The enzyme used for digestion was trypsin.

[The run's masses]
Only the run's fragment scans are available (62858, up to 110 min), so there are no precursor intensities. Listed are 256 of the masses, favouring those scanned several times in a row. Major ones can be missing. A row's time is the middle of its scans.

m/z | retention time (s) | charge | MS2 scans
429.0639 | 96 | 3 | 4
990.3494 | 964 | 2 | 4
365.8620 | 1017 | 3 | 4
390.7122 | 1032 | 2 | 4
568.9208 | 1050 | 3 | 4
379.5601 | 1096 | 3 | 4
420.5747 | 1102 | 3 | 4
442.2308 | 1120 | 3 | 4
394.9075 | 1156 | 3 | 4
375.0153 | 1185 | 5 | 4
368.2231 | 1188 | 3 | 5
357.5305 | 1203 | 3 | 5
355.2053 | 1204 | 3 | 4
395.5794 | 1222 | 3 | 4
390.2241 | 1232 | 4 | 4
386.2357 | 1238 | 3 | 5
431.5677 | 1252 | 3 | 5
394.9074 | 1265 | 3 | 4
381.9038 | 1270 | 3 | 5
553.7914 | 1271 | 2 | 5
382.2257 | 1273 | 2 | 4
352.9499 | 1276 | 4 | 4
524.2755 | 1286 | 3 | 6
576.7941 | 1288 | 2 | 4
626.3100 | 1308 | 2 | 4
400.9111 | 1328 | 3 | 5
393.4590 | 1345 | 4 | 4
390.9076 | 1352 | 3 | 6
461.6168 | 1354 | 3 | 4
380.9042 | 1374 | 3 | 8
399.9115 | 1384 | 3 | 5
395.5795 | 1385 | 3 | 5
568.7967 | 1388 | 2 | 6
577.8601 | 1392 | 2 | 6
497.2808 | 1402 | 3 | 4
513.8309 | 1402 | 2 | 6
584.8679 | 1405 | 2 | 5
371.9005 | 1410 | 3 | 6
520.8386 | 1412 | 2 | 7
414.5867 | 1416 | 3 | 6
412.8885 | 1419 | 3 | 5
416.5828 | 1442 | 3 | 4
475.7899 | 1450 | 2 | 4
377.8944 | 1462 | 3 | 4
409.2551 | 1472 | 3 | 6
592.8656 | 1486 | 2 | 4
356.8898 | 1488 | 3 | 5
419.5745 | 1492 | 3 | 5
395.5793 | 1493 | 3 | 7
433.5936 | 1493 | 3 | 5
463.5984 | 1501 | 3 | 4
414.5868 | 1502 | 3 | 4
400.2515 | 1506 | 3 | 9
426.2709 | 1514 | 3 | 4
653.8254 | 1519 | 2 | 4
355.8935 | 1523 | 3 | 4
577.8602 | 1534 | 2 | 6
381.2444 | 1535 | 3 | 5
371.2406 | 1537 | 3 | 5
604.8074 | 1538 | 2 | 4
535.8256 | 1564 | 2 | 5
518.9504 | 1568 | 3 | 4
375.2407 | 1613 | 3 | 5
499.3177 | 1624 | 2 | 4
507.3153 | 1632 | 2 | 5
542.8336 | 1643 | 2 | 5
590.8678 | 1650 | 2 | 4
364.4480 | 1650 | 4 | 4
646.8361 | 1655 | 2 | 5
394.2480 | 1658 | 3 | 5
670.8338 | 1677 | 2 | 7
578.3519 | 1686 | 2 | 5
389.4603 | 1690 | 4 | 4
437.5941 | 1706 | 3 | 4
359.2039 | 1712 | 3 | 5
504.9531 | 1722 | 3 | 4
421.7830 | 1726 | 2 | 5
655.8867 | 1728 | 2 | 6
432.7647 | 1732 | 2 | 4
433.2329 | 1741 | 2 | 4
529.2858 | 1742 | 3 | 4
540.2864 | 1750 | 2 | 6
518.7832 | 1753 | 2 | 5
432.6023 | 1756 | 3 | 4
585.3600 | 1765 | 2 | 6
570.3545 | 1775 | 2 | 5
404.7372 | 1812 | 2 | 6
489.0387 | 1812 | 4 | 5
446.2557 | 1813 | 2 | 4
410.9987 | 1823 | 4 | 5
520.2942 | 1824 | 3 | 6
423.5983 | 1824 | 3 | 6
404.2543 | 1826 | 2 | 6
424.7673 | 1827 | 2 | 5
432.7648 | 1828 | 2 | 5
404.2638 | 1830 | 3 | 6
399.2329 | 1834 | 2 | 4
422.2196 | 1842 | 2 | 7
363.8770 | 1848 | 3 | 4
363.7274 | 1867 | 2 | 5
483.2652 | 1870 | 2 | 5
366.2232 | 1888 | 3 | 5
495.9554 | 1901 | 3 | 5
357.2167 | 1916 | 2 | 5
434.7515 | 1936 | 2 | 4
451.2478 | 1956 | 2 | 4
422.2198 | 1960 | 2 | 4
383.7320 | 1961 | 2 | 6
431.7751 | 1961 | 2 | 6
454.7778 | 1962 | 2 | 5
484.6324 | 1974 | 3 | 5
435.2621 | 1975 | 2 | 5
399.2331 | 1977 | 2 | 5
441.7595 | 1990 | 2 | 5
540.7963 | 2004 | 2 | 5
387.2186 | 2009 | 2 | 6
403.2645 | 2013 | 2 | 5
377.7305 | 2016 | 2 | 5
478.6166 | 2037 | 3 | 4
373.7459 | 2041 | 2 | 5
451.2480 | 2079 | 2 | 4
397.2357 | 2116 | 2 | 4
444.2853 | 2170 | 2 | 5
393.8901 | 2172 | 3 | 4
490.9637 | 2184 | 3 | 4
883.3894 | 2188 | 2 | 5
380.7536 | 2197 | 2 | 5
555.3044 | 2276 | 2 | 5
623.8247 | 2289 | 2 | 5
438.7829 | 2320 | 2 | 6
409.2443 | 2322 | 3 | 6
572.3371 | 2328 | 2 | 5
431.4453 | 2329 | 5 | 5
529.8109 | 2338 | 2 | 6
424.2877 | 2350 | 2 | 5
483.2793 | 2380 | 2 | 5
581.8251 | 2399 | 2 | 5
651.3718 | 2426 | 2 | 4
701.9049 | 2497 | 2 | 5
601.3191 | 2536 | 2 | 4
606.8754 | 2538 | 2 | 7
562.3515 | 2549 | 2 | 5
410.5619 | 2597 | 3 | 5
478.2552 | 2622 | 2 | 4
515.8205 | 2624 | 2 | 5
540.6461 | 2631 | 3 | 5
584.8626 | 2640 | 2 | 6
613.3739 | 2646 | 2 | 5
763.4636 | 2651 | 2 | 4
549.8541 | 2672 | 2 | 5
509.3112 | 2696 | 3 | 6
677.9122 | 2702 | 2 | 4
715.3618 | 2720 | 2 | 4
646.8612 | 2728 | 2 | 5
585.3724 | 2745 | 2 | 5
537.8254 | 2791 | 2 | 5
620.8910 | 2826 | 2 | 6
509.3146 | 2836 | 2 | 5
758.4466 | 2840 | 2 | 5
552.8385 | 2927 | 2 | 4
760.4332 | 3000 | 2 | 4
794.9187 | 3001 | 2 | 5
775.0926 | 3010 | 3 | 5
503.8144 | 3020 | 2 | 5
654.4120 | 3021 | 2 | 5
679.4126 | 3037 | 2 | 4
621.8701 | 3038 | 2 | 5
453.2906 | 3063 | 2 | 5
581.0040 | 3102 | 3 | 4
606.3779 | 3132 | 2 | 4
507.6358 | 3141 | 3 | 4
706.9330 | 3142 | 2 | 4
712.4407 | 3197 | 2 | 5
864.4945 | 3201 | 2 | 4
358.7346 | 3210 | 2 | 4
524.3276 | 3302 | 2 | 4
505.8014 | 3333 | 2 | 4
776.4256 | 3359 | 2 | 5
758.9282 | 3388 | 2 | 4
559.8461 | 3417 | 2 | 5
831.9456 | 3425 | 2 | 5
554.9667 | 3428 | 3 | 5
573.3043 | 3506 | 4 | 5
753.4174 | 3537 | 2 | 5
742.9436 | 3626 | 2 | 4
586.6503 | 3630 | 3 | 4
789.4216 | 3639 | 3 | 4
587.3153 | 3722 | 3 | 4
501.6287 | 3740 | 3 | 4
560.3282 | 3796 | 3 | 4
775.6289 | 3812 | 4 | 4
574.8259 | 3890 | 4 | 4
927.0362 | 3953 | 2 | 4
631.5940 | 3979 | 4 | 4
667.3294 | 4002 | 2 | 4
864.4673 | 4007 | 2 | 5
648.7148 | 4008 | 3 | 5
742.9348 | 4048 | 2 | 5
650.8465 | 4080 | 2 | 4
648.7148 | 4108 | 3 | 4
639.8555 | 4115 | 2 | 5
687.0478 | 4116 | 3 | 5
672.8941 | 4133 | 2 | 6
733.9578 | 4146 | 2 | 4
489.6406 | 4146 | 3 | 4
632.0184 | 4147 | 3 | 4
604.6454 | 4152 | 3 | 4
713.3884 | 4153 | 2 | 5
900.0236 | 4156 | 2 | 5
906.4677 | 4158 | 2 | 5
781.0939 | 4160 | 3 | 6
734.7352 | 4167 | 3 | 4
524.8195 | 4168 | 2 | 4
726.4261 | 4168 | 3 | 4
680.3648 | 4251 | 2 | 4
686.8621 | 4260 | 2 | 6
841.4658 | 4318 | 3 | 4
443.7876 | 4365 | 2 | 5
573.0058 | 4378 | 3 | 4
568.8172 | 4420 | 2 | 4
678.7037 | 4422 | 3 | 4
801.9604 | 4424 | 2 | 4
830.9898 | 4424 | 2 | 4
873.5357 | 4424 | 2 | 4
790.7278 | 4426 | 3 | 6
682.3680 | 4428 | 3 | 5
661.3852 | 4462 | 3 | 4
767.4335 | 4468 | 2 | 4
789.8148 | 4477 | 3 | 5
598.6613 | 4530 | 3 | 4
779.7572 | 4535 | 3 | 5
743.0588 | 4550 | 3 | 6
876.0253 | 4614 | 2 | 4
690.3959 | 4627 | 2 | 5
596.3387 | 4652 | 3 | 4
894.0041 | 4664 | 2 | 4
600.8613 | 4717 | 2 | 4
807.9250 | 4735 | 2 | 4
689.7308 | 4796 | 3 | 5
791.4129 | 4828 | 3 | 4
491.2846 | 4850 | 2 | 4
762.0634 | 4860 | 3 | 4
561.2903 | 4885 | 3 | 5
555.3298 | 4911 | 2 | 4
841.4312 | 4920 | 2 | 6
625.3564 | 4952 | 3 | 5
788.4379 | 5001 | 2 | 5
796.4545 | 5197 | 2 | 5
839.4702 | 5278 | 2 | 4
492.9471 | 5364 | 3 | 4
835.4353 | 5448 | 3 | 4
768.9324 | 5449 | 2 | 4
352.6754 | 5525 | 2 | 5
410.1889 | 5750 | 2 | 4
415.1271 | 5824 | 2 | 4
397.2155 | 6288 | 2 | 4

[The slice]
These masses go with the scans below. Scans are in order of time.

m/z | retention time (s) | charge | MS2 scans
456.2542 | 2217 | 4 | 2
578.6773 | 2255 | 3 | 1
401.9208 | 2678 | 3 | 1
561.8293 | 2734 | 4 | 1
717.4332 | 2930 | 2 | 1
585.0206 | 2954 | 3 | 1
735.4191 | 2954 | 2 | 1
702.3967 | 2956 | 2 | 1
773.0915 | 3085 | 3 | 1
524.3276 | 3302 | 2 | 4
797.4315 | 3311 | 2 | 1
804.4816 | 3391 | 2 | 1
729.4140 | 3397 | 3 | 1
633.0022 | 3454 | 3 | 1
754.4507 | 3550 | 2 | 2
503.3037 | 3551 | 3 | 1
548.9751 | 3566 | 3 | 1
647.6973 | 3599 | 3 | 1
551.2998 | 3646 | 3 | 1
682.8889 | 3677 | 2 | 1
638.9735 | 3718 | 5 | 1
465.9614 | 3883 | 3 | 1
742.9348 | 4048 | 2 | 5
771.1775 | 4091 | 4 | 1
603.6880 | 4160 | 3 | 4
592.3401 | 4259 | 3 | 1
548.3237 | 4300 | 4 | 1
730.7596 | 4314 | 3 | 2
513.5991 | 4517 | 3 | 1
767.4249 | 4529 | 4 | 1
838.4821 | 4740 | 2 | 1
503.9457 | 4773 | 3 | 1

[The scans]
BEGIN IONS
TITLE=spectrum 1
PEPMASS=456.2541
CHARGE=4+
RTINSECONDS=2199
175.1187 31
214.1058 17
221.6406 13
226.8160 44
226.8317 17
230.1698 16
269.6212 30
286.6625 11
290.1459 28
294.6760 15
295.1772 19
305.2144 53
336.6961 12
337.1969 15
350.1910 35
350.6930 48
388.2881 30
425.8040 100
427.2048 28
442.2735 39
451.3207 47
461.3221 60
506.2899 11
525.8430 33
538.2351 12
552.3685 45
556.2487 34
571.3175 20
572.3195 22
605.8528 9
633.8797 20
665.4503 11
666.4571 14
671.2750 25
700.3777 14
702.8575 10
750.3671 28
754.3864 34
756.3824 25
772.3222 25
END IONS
Plausible peptides:
1. (tmtpro)-LK(tmtpro)AETN(deam)EHDR, probability 0.99
Assignments: y1 (175.1187) | y3++ (214.1058) | y4-H2O++ (269.6212) | y2 (290.1459) | tag ion (305.2144) | b2++ (425.8040) | y3 (427.2048) | b3++ (461.3221) | b4++ (525.8430) | y4-H2O (538.2351) | y4 (556.2487) | b6++ (633.8797) | y5 (671.2750) | y9++ (702.8575) | y6 (772.3222)

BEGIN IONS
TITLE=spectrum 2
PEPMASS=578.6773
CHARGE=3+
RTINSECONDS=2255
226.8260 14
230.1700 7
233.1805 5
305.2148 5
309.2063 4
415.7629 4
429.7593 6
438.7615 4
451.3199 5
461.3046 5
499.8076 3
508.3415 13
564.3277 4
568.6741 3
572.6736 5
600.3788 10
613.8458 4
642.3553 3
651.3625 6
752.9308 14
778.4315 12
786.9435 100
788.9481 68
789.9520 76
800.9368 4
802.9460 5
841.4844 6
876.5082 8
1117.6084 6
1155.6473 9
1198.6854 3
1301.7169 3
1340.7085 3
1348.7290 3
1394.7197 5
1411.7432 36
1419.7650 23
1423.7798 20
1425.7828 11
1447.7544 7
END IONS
Plausible peptides:
1. (tmtpro)-GVRPGSPAEAGK(tmtpro), probability 0.99
Assignments: tag ion (305.2148) | b3++ (309.2063) | b6++ (429.7593) | y6++ (438.7615) | y1 (451.3199) | b2 (461.3046) | y2 (508.3415) | prec-H2O+++ (572.6736) | b3-NH3 (600.3788) | b10++ (613.8458) | b11++ (642.3553) | b6-NH3 (841.4844) | y6 (876.5082) | y9 (1117.6084) | b9 (1155.6473)

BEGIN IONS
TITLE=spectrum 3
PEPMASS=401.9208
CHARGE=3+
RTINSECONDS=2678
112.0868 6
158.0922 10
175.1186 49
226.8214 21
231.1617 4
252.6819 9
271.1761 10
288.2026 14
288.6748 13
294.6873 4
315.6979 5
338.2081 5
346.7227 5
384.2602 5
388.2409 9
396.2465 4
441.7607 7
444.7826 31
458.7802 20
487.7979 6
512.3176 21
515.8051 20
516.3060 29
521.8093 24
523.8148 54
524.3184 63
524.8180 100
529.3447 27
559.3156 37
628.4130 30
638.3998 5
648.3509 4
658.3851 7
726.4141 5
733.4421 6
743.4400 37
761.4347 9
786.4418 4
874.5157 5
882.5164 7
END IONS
Plausible peptides:
1. (tmtpro)-RDVQLLR, probability 0.60
2. (tmtpro)-RDVQILR, probability 0.35
Leucine and isoleucine cannot be told apart here.
Assignments (best match): imm. R-NH3 (112.0868) | y1-NH3 (158.0922) | y1 (175.1186) | b1++ (231.1617) | y2-NH3 (271.1761) | y2 (288.2026) | b2++ (288.6748) | b3++ (338.2081) | y3-NH3 (384.2602) | prec-NH3+++ (396.2465) | b5++ (458.7802) | y4-NH3 (512.3176) | y4 (529.3447) | b2-NH3 (559.3156) | y5 (628.4130) | b3-NH3 (658.3851) | y6-NH3 (726.4141) | y6 (743.4400) | b4-NH3 (786.4418)

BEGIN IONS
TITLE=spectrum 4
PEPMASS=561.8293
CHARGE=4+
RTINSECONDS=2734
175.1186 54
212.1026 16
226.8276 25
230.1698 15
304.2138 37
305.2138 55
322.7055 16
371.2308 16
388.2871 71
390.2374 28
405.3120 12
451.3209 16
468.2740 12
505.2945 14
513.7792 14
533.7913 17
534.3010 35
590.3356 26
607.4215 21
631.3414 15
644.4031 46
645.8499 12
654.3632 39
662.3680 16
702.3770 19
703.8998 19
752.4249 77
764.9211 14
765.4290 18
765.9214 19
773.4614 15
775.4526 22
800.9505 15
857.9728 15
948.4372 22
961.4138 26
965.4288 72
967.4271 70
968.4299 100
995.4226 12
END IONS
Plausible peptides:
1. K(tmtpro)PGGPPVQITADGDK(tmtpro)R, probability 0.99
Assignments: y1 (175.1186) | int(PGG) (212.1026) | y2++ (304.2138) | tag ion (305.2138) | b4++ (322.7055) | b5++ (371.2308) | y4++ (390.2374) | a1 (405.3120) | y7++ (533.7913) | y12+++ (534.3010) | y8++ (590.3356) | y2 (607.4215) | b4 (644.4031) | y9-NH3++ (645.8499) | y9++ (654.3632) | y10++ (703.8998) | y11++ (752.4249) | y12++ (800.9505) | y14++ (857.9728)

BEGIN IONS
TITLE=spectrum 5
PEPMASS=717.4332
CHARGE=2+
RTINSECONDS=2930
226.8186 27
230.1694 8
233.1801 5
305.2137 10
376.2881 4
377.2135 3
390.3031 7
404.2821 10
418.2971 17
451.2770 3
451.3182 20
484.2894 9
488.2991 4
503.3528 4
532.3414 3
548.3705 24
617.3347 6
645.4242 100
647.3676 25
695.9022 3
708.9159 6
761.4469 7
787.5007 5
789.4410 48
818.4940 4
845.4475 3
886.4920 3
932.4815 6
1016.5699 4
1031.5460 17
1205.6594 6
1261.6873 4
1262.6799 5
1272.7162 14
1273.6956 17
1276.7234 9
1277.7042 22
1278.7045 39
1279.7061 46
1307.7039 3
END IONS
Plausible peptides:
1. (tmtpro)-INDAAPPK(tmtpro), probability 0.99
Assignments: tag ion (305.2137) | a1 (390.3031) | b1 (418.2971) | y1 (451.3182) | b2 (532.3414) | y2 (548.3705) | y3 (645.4242) | b3 (647.3676) | prec-NH3++ (708.9159) | a5 (761.4469) | y5 (787.5007) | b5 (789.4410) | b6 (886.4920) | y7 (1016.5699)
Probable co-eluting peptide: (tmtpro)-VVSVETAQAAR (2+), giving b2 (503.3528) | y6 (617.3347) | b5 (818.4940) | y8 (845.4475) | y9 (932.4815) | y10 (1031.5460)

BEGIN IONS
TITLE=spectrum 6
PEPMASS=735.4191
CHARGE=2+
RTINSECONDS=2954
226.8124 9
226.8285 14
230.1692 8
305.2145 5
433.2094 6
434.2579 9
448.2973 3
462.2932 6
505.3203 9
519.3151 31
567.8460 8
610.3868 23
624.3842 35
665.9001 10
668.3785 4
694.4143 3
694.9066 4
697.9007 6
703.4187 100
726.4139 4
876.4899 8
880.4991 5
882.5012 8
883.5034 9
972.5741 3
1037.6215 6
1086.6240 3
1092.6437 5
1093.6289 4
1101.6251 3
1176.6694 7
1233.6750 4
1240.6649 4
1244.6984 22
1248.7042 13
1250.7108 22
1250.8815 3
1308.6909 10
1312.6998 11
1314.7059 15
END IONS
Plausible peptides:
1. (tmtpro)-EGK(tmtpro)NPLM(ox)G, probability 0.95
Assignments: tag ion (305.2145) | y4 (433.2094) | b1 (434.2579) | b4++ (519.3151) | b5++ (567.8460) | b6++ (624.3842) | b7++ (697.9007) | prec-CH4SO++ (703.4187) | prec-H2O++ (726.4139) | y7-CH4SO (972.5741) | b4 (1037.6215)

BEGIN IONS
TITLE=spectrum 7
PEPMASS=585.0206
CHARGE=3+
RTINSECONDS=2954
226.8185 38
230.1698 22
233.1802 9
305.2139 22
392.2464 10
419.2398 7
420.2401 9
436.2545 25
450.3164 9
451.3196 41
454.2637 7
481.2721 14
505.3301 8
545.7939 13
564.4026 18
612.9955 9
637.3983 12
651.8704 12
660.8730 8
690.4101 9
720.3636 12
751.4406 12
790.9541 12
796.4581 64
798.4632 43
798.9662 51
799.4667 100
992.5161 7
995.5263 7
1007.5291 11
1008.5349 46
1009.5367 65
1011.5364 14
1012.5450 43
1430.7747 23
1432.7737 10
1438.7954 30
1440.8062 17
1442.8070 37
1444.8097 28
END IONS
Plausible peptides:
1. (tmtpro)-SLGQRDEVIK(tmtpro), probability 0.90
Assignments: tag ion (305.2139) | b1 (392.2464) | y1 (451.3196) | b6++ (481.2721) | b2 (505.3301) | b7++ (545.7939) | y2 (564.4026) | b9++ (651.8704) | b4 (690.4101)

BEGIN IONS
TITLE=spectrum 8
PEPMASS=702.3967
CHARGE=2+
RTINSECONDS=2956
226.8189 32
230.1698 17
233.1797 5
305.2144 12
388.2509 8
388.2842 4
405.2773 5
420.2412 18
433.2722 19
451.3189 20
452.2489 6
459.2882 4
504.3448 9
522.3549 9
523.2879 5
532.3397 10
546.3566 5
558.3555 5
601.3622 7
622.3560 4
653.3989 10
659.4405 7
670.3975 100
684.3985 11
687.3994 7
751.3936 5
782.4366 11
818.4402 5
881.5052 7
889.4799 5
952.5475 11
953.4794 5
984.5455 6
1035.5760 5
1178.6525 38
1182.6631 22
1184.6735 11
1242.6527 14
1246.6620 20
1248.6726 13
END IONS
Plausible peptides:
1. (tmtpro)-M(ox)AVEMAK(tmtpro), probability 0.99
Assignments: tag ion (305.2144) | y1 (451.3189) | b1 (452.2489) | b2-CH4SO (459.2882) | y2-H2O (504.3448) | y2 (522.3549) | b2 (523.2879) | b3-CH4SO (558.3555) | b3 (622.3560) | y3 (653.3989) | prec-CH4SO++ (670.3975) | b4-CH4SO (687.3994) | b4 (751.3936) | y4 (782.4366) | b5-CH4SO (818.4402) | y5 (881.5052) | b6-CH4SO (889.4799) | y6 (952.5475) | b6 (953.4794)

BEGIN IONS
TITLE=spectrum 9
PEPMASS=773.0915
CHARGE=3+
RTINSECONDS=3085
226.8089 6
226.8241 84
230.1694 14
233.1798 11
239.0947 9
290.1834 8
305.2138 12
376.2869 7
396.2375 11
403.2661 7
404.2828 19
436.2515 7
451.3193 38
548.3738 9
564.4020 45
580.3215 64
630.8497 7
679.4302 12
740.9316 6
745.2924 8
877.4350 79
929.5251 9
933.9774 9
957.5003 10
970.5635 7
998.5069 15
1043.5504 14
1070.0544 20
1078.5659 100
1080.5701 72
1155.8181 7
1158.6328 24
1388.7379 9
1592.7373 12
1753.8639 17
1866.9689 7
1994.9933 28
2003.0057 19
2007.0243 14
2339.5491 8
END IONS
Plausible peptides:
1. (tmtpro)-VSGSRPVGDTQSYDIK(tmtpro), probability 0.99
Assignments: tag ion (305.2138) | a1 (376.2869) | b5++ (396.2375) | b1 (404.2828) | b6-NH3++ (436.2515) | y1 (451.3193) | y2 (564.4020) | b9++ (580.3215) | b10++ (630.8497) | y3 (679.4302) | b14++ (877.4350) | y5 (929.5251) | b15++ (933.9774) | y15++ (957.5003) | b7-NH3 (970.5635) | y7 (1158.6328) | b11 (1388.7379) | b14 (1753.8639)

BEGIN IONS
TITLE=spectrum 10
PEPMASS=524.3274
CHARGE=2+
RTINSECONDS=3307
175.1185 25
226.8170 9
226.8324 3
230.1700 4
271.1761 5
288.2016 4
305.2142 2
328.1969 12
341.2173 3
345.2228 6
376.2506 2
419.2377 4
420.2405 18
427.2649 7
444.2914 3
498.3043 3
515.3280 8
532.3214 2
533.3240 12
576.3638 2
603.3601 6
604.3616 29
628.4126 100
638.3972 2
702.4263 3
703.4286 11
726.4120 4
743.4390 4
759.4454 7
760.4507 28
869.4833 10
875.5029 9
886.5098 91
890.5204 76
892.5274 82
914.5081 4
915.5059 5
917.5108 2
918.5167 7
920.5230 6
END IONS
Plausible peptides:
1. (tmtpro)-DIAVGIR, probability 0.99
Assignments: y1 (175.1185) | y2-NH3 (271.1761) | y2 (288.2016) | tag ion (305.2142) | y3-NH3 (328.1969) | int(IAVG) (341.2173) | y3 (345.2228) | b1 (420.2405) | y4-NH3 (427.2649) | y4 (444.2914) | y5-NH3 (498.3043) | y5 (515.3280) | b2 (533.3240) | a3 (576.3638) | b3 (604.3616) | y6 (628.4126) | b4 (703.4286) | b5 (760.4507)

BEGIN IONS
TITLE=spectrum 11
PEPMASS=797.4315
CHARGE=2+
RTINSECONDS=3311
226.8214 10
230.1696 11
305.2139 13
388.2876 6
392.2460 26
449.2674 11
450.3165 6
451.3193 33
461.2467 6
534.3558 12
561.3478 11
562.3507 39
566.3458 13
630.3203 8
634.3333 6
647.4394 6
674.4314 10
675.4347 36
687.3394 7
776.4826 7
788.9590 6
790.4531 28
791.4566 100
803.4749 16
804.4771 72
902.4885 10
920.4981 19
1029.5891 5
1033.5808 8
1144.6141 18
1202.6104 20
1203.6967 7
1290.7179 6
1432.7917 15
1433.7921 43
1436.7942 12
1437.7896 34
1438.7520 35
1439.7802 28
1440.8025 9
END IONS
Plausible peptides:
1. (tmtpro)-SPAFTVPESAQR, probability 0.90
Assignments: tag ion (305.2139) | b1 (392.2460) | y4 (461.2467) | y6 (687.3394) | b5-H2O (790.4531) | y11 (1202.6104)
Probable co-eluting peptide: (tmtpro)-SGLIEPQDK(tmtpro) (2+), giving b2 (449.2674) | y1 (451.3193) | b3 (562.3507) | y2 (566.3458) | b4 (675.4347) | y4 (791.4566) | b5 (804.4771) | y5 (920.4981) | b7 (1029.5891) | y6 (1033.5808) | b8 (1144.6141) | y8 (1203.6967)

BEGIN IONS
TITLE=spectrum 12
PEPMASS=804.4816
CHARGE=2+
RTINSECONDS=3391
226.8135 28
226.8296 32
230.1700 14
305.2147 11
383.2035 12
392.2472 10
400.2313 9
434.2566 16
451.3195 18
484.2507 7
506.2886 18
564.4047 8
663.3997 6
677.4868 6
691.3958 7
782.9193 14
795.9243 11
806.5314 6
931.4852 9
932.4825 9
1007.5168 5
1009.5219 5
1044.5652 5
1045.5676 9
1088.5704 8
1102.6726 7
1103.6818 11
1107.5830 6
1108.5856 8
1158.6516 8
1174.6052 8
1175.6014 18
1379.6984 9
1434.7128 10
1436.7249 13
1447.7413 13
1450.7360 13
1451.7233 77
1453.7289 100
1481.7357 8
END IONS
Plausible peptides:
1. (tmtpro)-SNPQAELIK(tmtpro), probability 0.90
Assignments: tag ion (305.2147) | b1 (392.2472) | y1 (451.3195) | b2 (506.2886) | y2 (564.4047) | y3 (677.4868) | y4 (806.5314) | b6 (931.4852) | b6 M+1 (932.4825) | b7 (1044.5652) | y7 (1102.6726)

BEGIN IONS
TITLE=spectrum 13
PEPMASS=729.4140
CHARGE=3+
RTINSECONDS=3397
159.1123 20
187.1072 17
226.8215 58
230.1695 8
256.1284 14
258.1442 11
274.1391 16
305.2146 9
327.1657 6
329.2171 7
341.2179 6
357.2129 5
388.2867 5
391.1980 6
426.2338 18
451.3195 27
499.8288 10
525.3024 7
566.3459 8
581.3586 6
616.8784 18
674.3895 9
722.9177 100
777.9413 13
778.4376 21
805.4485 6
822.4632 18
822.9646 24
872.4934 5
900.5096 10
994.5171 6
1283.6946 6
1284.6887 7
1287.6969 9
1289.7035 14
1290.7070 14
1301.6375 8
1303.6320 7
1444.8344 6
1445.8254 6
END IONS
Plausible peptides:
1. SVSLGVAQPDAYK(tmtpro)DK(tmtpro), probability 0.99
Assignments: a2 (159.1123) | b2 (187.1072) | b3-H2O (256.1284) | int(SLG) (258.1442) | b3 (274.1391) | tag ion (305.2146) | int(LGVA) (341.2179) | int(VSLG) (357.2129) | b5-H2O (426.2338) | y1 (451.3195) | y3++ (499.8288) | b6-H2O (525.3024) | y2 (566.3459) | y4++ (581.3586) | y5++ (616.8784) | y6++ (674.3895) | y7++ (722.9177) | y8-H2O++ (777.9413) | y8-NH3++ (778.4376) | y9++ (822.4632) | y9++ M+1 (822.9646) | y11++ (900.5096) | int(PDAYK(tmtpro)D) (994.5171) | y7 (1444.8344) | y7 M+1 (1445.8254)

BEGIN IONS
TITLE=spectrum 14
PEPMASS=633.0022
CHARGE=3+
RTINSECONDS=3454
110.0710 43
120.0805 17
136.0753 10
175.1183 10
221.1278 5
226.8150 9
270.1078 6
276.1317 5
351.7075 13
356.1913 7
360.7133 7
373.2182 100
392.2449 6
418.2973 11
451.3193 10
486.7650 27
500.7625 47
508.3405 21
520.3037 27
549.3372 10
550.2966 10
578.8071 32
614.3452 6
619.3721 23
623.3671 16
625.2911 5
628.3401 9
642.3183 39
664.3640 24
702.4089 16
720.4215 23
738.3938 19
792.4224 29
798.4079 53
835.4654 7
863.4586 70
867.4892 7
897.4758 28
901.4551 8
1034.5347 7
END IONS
Plausible peptides:
1. (tmtpro)-LMDQAHVGVPGDPTR, probability 0.99
Assignments: imm. H (110.0710) | y1 (175.1183) | int(PGD) (270.1078) | y3-NH3 (356.1913) | y3 (373.2182) | b1 (418.2973) | b6++ (500.7625) | b2 (549.3372) | b7++ (550.2966) | b8++ (578.8071) | y6-NH3 (625.2911) | b9++ (628.3401) | y6 (642.3183) | b3 (664.3640) | b4 (792.4224) | y8 (798.4079) | a5 (835.4654) | b5 (863.4586) | y9 (897.4758) | y10 (1034.5347)

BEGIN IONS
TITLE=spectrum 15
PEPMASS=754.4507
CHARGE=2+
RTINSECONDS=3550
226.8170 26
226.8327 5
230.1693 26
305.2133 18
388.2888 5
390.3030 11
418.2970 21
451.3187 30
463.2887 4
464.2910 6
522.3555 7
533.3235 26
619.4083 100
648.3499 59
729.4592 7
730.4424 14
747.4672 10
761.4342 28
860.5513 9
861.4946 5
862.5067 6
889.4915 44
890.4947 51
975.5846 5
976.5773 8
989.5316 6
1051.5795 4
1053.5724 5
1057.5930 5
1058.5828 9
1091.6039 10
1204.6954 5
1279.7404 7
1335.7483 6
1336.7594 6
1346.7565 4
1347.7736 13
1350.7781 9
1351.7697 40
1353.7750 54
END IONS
Plausible peptides:
1. (tmtpro)-LDDIQPAK(tmtpro), probability 0.99
Assignments: tag ion (305.2133) | a1 (390.3030) | b1 (418.2970) | y1 (451.3187) | y2 (522.3555) | b2 (533.3235) | y3 (619.4083) | b3 (648.3499) | y4-H2O (729.4592) | y4-NH3 (730.4424) | y4 (747.4672) | b4 (761.4342) | y5 (860.5513) | a5 (861.4946) | b5 (889.4915) | y6 (975.5846)

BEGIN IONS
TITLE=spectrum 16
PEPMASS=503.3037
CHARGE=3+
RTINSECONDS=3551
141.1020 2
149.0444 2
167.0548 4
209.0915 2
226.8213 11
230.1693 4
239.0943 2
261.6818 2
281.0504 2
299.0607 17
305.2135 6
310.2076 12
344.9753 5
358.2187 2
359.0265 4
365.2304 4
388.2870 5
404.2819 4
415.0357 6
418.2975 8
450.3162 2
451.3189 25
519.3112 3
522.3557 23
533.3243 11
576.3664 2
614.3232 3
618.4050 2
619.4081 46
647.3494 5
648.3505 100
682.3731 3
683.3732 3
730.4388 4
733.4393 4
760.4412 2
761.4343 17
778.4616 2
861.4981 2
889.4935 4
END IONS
The same neutral mass as scan 15, at another charge and at about the same time. Recurring here: that scan's b1, b2, b3, b4, b5, y1, y2 and y3.
Plausible peptides:
1. (tmtpro)-LDDIQPAK(tmtpro), probability 0.99
Assignments: y2++ (261.6818) | tag ion (305.2135) | y3++ (310.2076) | b1 (418.2975) | y1 (451.3189) | y2 (522.3557) | b2 (533.3243) | y3 (619.4081) | b3 (648.3505) | y4-NH3 (730.4388) | a4 (733.4393) | b4 (761.4343) | a5 (861.4981) | b5 (889.4935)

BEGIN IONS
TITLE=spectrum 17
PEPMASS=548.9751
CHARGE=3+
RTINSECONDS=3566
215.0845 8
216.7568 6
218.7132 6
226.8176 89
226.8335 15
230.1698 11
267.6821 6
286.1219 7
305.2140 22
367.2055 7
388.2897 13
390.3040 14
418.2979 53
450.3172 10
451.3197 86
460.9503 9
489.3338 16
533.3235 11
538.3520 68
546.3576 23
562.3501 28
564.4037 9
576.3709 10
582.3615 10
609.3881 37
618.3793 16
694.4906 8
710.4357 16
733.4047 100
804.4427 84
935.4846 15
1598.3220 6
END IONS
Plausible peptides:
1. (tmtpro)-LAEDAMTASK(tmtpro), probability 0.99
Assignments: tag ion (305.2140) | a1 (390.3040) | b1 (418.2979) | y1 (451.3197) | b2 (489.3338) | y2 (538.3520) | y3 (609.3881) | b3 (618.3793) | y4 (710.4357) | b4 (733.4047) | b5 (804.4427) | b6 (935.4846)

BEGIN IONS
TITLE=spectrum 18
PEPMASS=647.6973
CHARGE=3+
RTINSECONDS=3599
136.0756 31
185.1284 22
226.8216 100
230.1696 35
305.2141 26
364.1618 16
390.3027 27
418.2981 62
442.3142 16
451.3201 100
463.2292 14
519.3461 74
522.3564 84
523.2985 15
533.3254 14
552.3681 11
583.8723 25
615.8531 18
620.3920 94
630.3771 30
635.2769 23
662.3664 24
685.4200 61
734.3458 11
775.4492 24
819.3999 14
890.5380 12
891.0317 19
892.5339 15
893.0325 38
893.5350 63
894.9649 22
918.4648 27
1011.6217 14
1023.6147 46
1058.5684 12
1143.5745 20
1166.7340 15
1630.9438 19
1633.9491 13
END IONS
Plausible peptides:
1. LAVGDPEHVPAGIYAK(tmtpro), probability 0.99
Assignments: imm. Y (136.0756) | b2 (185.1284) | tag ion (305.2141) | int(PEH) (364.1618) | y1 (451.3201) | int(PEHV) (463.2292) | y2 (522.3564) | y9++ (630.3771) | y3 (685.4200) | b8 (819.3999) | b9 (918.4648) | y7 (1023.6147) | b12 (1143.5745)

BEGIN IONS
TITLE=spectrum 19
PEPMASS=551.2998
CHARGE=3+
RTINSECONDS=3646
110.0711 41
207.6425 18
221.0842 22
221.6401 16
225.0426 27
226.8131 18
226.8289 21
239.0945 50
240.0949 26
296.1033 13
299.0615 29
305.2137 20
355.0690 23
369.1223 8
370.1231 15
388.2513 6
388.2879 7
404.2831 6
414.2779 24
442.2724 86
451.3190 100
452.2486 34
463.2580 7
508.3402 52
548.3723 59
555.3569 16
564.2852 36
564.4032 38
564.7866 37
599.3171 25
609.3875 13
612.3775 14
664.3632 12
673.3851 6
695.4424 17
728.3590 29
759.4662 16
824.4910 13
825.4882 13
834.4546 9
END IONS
Plausible peptides:
1. (tmtpro)-M(ox)FELDSTGK(tmtpro), probability 0.95
Assignments: tag ion (305.2137) | y1 (451.3190) | b1 (452.2486) | y2 (508.3402) | b2 (599.3171) | y3 (609.3875) | b3-CH4SO (664.3632) | b3 (728.3590)

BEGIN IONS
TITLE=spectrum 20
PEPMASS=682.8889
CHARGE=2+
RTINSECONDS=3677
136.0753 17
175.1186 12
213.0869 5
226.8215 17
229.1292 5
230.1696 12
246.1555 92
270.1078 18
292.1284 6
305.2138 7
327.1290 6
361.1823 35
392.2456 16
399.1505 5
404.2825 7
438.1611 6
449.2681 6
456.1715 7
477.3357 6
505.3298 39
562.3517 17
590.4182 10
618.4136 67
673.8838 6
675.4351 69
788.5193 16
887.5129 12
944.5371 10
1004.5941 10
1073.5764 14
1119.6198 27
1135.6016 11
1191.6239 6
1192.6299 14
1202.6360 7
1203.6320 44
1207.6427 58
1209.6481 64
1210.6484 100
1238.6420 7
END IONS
Plausible peptides:
1. (tmtpro)-GSLLLTDDAR, probability 0.98
Assignments: y1 (175.1186) | y2-NH3 (229.1292) | y2 (246.1555) | tag ion (305.2138) | y3 (361.1823) | b2 (449.2681) | b3 (562.3517) | prec-H2O++ (673.8838) | b4 (675.4351) | b5 (788.5193) | b7 (1004.5941) | b8 (1119.6198)

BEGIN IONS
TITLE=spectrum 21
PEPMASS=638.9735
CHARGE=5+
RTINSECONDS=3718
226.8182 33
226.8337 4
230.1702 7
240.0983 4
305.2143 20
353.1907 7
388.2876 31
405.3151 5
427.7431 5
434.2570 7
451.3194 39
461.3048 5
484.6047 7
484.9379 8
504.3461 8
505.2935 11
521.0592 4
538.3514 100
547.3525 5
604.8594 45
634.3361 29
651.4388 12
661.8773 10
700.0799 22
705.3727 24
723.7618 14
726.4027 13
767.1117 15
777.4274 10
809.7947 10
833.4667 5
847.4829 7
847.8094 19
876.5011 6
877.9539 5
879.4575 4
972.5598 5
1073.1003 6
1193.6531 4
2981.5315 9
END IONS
Plausible peptides:
1. (tmtpro)-EAEAAK(tmtpro)NETLK(tmtpro)AEQNLSK(tmtpro), probability 0.99
Assignments: tag ion (305.2143) | b1 (434.2570) | y1 (451.3194) | int(AK(tmtpro)) (504.3461) | b2 (505.2935) | y2 (538.3514) | int(K(tmtpro)N) (547.3525) | b6++ (604.8594) | b3 (634.3361) | y3 (651.4388) | b7++ (661.8773) | b11+++ (700.0799) | b4 (705.3727) | b12+++ (723.7618) | b8++ (726.4027) | b10++ (833.4667) | b15+++ (847.4829)

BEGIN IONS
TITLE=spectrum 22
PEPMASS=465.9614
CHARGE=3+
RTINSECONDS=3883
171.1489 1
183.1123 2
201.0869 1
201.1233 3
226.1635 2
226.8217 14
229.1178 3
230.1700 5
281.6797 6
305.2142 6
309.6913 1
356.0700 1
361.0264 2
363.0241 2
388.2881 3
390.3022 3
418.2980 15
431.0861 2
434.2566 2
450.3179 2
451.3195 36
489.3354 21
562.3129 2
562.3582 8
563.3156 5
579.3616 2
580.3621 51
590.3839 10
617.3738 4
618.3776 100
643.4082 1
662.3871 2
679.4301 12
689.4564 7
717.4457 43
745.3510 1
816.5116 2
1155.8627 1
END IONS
Plausible peptides:
1. (tmtpro)-LAEVVEK(tmtpro), probability 0.98
Assignments: int(AE) (201.0869) | int(EV-CO) (201.1233) | y1++ (226.1635) | int(EV) (229.1178) | y2-H2O++ (281.6797) | tag ion (305.2142) | a1 (390.3022) | b1 (418.2980) | y1 (451.3195) | b2 (489.3354) | y2 (580.3621) | a3 (590.3839) | b3 (618.3776) | y3 (679.4301) | b4 (717.4457) | b5 (816.5116)

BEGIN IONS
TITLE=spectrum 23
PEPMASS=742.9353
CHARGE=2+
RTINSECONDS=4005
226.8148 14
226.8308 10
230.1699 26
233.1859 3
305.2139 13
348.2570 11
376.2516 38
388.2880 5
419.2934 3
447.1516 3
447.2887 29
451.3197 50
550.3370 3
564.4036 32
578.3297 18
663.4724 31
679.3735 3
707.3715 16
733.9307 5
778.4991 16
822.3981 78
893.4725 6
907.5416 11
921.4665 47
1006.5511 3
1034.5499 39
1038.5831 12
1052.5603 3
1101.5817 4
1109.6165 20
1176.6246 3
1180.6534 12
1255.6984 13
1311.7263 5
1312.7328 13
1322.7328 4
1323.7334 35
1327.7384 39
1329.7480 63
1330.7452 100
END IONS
Plausible peptides:
1. (tmtpro)-AAMEDVLK(tmtpro), probability 0.99
Assignments: tag ion (305.2139) | a1 (348.2570) | b1 (376.2516) | a2 (419.2934) | int(AMED) (447.1516) | b2 (447.2887) | y1 (451.3197) | a3 (550.3370) | y2 (564.4036) | b3 (578.3297) | y3 (663.4724) | a4 (679.3735) | b4 (707.3715) | prec-H2O++ (733.9307) | y4 (778.4991) | b5 (822.3981) | a6 (893.4725) | y5 (907.5416) | b6 (921.4665) | a7 (1006.5511) | b7 (1034.5499) | y6 (1038.5831) | y7 (1109.6165)

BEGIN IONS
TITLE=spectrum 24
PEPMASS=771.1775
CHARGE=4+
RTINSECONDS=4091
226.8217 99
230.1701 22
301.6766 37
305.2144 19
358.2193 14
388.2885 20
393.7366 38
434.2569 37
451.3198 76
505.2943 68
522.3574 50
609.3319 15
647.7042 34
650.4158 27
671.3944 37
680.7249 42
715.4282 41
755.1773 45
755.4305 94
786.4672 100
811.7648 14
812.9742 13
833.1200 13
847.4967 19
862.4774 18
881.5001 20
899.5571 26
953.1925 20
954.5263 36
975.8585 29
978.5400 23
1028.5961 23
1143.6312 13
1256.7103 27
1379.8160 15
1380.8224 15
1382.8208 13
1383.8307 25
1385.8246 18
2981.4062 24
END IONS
Plausible peptides:
1. (tmtpro)-EAPLAIELDHDK(tmtpro)VMNM(ox)QAK(tmtpro), probability 0.50
2. (tmtpro)-EAPLAIELDHDK(tmtpro)VM(ox)NMQAK(tmtpro), probability 0.45
Positional isomers that this scan does not fully resolve.
Assignments (best match): tag ion (305.2144) | b1 (434.2569) | y1 (451.3198) | b2 (505.2943) | y2 (522.3574) | y10+++ (609.3319) | b12+++ (647.7042) | y3 (650.4158) | b13+++ (680.7249) | b4 (715.4282) | prec-CH4SO++++ (755.1773) | prec-CH4SO++++ M+1 (755.4305) | b5 (786.4672) | y5-CH4SO (847.4967) | b6 (899.5571) | y6-CH4SO (978.5400) | b7 (1028.5961) | b9 (1256.7103)

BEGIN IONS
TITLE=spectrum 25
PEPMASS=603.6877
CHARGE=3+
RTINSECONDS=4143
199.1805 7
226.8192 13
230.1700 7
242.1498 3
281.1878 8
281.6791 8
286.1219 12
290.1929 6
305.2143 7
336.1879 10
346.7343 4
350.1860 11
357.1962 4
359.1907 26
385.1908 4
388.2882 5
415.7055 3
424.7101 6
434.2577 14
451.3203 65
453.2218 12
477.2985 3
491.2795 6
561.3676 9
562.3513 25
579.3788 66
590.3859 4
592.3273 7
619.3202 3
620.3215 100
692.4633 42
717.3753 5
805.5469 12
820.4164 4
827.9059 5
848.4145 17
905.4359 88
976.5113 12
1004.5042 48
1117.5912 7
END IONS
Plausible peptides:
1. (tmtpro)-EGEPMGVIIQK(tmtpro), probability 0.99
Assignments: int(IQ) (242.1498) | y2-NH3++ (281.6791) | int(PMG) (286.1219) | y2++ (290.1929) | tag ion (305.2143) | y3++ (346.7343) | int(PMGV) (385.1908) | b1 (434.2577) | y1 (451.3203) | b2 (491.2795) | y2-H2O (561.3676) | y2-NH3 (562.3513) | y2 (579.3788) | a3 (592.3273) | b3 (620.3215) | y3 (692.4633) | b4 (717.3753) | y4 (805.5469) | a5 (820.4164) | b5 (848.4145) | b6 (905.4359) | a7 (976.5113) | b7 (1004.5042) | b8 (1117.5912)

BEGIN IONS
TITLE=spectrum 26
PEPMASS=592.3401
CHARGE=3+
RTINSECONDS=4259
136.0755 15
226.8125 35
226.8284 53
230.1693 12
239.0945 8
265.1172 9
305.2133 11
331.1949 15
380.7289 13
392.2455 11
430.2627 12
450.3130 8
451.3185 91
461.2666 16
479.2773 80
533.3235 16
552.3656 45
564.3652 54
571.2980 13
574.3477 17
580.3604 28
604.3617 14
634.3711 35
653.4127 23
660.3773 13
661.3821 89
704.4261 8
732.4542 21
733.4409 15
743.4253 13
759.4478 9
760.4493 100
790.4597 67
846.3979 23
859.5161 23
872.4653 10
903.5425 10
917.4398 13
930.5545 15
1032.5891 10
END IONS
Plausible peptides:
1. (tmtpro)-LDTVGLEYEK(tmtpro), probability 0.99
Assignments: imm. Y (136.0755) | tag ion (305.2133) | y1 (451.3185) | b2 (533.3235) | y2 (580.3604) | b3 (634.3711) | b4 (733.4409) | y3 (743.4253) | b5 (790.4597) | y4 (872.4653) | b6 (903.5425) | b7 (1032.5891)

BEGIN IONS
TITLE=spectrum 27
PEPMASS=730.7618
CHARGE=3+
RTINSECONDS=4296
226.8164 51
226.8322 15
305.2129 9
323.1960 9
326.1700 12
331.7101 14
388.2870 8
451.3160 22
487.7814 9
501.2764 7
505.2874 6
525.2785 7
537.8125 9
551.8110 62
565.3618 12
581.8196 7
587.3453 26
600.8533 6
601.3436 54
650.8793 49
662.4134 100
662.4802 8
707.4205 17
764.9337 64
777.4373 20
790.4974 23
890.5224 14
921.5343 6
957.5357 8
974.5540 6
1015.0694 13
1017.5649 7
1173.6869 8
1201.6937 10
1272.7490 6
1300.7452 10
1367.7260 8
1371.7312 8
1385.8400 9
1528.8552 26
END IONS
Plausible peptides:
1. (tmtpro)-DREGIVQVVLDPNK(tmtpro), probability 0.99
Assignments: tag ion (305.2129) | y3-NH3++ (323.1960) | int(LDP) (326.1700) | y3++ (331.7101) | y1 (451.3160) | b6++ (487.7814) | b7++ (551.8110) | y2 (565.3618) | b8++ (601.3436) | b9++ (650.8793) | y3 (662.4134) | b10++ (707.4205) | b11++ (764.9337) | y4 (777.4373) | y5 (890.5224) | b6-NH3 (957.5357) | b6 (974.5540) | a9 (1272.7490) | b9 (1300.7452) | b11 (1528.8552)

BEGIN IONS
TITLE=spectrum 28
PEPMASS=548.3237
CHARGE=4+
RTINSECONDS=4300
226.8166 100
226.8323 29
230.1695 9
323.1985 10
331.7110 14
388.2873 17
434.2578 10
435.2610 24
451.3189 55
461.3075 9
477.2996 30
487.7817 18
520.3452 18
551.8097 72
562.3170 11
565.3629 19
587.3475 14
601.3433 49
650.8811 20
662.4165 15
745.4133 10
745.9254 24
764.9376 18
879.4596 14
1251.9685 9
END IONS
Same neutral mass as scan 27, in a different charge state and at about the same time. The peaks in common include that scan's b7++, b8++, b9++, b11++, y1, y2, y3 and y3++.
Plausible peptides:
1. (tmtpro)-DREGIVQVVLDPNK(tmtpro), probability 0.99
Assignments: y3-NH3++ (323.1985) | y3++ (331.7110) | y1 (451.3189) | b6++ (487.7817) | b7++ (551.8097) | y2 (565.3629) | b8++ (601.3433) | b9++ (650.8811) | y3 (662.4165) | b11++ (764.9376)

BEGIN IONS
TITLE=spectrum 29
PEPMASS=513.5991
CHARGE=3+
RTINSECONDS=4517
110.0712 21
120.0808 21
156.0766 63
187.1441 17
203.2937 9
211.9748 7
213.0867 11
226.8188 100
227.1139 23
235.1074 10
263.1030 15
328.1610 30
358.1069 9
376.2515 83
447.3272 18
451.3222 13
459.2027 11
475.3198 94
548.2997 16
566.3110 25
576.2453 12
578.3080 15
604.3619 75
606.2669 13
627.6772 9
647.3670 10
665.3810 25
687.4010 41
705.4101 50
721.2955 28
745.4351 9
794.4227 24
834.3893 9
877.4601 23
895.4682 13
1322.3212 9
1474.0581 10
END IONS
Plausible peptides:
1. (tmtpro)-AVETIDFMTAH, probability 0.99
Assignments: imm. H (110.0712) | imm. F (120.0808) | y1 (156.0766) | y2 (227.1139) | int(DF-CO) (235.1074) | int(DF) (263.1030) | y3 (328.1610) | b1 (376.2515) | a2 (447.3272) | y4 (459.2027) | b2 (475.3198) | b3 (604.3619) | y5 (606.2669) | b4-H2O (687.4010) | b4 (705.4101) | y6 (721.2955) | y7 (834.3893)

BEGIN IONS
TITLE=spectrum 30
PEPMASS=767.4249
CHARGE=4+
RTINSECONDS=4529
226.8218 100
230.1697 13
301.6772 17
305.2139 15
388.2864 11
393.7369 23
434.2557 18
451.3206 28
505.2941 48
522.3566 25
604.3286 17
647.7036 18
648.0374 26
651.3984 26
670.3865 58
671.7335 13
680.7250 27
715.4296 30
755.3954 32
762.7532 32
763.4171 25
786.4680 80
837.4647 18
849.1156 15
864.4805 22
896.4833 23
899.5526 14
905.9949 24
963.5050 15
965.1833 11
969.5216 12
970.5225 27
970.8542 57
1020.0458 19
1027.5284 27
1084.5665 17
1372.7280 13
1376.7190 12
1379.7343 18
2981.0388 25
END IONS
Plausible peptides:
1. (tmtpro)-EAPLAIELDHDK(tmtpro)VMNMQ(deam)AK(tmtpro), probability 0.95
Assignments: tag ion (305.2139) | b1 (434.2557) | y1 (451.3206) | b2 (505.2941) | y2 (522.3566) | y10+++ (604.3286) | b12+++ (647.7036) | b12+++ M+1 (648.0374) | y3 (651.3984) | b13+++ (680.7250) | b4 (715.4296) | b5 (786.4680) | y9++ (837.4647) | b17+++ (849.1156) | y5 (896.4833) | b6 (899.5526) | y10++ (905.9949) | y11++ (963.5050) | y12++ (1020.0458) | y6 (1027.5284) | y13++ (1084.5665)

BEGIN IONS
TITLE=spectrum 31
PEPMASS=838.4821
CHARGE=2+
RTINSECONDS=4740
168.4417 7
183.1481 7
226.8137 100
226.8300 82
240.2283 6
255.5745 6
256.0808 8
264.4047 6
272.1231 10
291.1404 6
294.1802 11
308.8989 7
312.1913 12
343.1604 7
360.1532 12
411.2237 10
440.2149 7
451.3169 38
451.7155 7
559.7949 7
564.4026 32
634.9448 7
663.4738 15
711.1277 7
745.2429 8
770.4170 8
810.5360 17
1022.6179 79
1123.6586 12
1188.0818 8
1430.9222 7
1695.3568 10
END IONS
Plausible peptides:
1. VGDAPITPDFVLK(tmtpro), probability 0.99
Assignments: b3 (272.1231) | int(PIT-H2O) (294.1802) | int(PIT) (312.1913) | b4 (343.1604) | int(PDF) (360.1532) | b5 (440.2149) | y1 (451.3169) | y2 (564.4026) | y3 (663.4738) | y4 (810.5360) | y6 (1022.6179) | y7 (1123.6586)

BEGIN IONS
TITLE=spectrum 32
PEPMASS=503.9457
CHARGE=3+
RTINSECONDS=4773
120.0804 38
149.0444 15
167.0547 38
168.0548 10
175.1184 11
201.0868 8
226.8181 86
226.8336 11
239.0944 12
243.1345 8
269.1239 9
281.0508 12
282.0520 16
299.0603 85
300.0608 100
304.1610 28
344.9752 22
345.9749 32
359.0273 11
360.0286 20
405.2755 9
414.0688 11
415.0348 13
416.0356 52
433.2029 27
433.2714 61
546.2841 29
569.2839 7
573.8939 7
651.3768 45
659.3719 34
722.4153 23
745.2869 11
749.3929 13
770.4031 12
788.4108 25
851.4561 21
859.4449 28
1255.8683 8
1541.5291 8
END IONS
Plausible peptides:
1. (tmtpro)-QAFAELLEER, probability 0.99
Assignments: imm. F (120.0804) | y1 (175.1184) | y2 (304.1610) | a1 (405.2755) | y3 (433.2029) | b1 (433.2714) | y4 (546.2841) | b3 (651.3768) | y5 (659.3719) | b4 (722.4153) | y6-H2O (770.4031) | y6 (788.4108) | b5 (851.4561) | y7 (859.4449)

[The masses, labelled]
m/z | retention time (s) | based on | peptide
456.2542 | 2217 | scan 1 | (tmtpro)-LK(tmtpro)AETN(deam)EHDR
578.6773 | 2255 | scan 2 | (tmtpro)-GVRPGSPAEAGK(tmtpro)
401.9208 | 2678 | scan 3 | (tmtpro)-RDVQLLR (I or L uncertain)
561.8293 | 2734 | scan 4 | K(tmtpro)PGGPPVQITADGDK(tmtpro)R
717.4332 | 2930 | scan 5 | (tmtpro)-INDAAPPK(tmtpro)
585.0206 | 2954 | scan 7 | (tmtpro)-SLGQRDEVIK(tmtpro)
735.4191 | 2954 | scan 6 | (tmtpro)-EGK(tmtpro)NPLM(ox)G
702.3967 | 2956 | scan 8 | (tmtpro)-M(ox)AVEMAK(tmtpro)
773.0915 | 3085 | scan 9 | (tmtpro)-VSGSRPVGDTQSYDIK(tmtpro)
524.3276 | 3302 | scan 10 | (tmtpro)-DIAVGIR
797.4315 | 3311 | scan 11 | (tmtpro)-SPAFTVPESAQR
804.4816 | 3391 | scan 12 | (tmtpro)-SNPQAELIK(tmtpro)
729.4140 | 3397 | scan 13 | SVSLGVAQPDAYK(tmtpro)DK(tmtpro)
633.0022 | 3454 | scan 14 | (tmtpro)-LMDQAHVGVPGDPTR
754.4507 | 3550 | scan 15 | (tmtpro)-LDDIQPAK(tmtpro)
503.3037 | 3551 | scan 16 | (tmtpro)-LDDIQPAK(tmtpro)
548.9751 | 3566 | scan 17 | (tmtpro)-LAEDAMTASK(tmtpro)
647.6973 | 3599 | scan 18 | LAVGDPEHVPAGIYAK(tmtpro)
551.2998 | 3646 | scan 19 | (tmtpro)-M(ox)FELDSTGK(tmtpro)
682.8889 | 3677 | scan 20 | (tmtpro)-GSLLLTDDAR
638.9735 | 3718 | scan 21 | (tmtpro)-EAEAAK(tmtpro)NETLK(tmtpro)AEQNLSK(tmtpro)
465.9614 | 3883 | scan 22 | (tmtpro)-LAEVVEK(tmtpro)
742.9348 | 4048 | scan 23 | (tmtpro)-AAMEDVLK(tmtpro)
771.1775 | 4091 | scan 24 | (tmtpro)-EAPLAIELDHDK(tmtpro)VMNM(ox)QAK(tmtpro) (site uncertain)
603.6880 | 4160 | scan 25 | (tmtpro)-EGEPMGVIIQK(tmtpro)
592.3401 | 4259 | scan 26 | (tmtpro)-LDTVGLEYEK(tmtpro)
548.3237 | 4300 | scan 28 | (tmtpro)-DREGIVQVVLDPNK(tmtpro)
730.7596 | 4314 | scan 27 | (tmtpro)-DREGIVQVVLDPNK(tmtpro)
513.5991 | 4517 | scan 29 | (tmtpro)-AVETIDFMTAH
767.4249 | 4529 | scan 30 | (tmtpro)-EAPLAIELDHDK(tmtpro)VMNMQ(deam)AK(tmtpro)
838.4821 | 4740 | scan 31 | VGDAPITPDFVLK(tmtpro)
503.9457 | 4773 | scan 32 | (tmtpro)-QAFAELLEER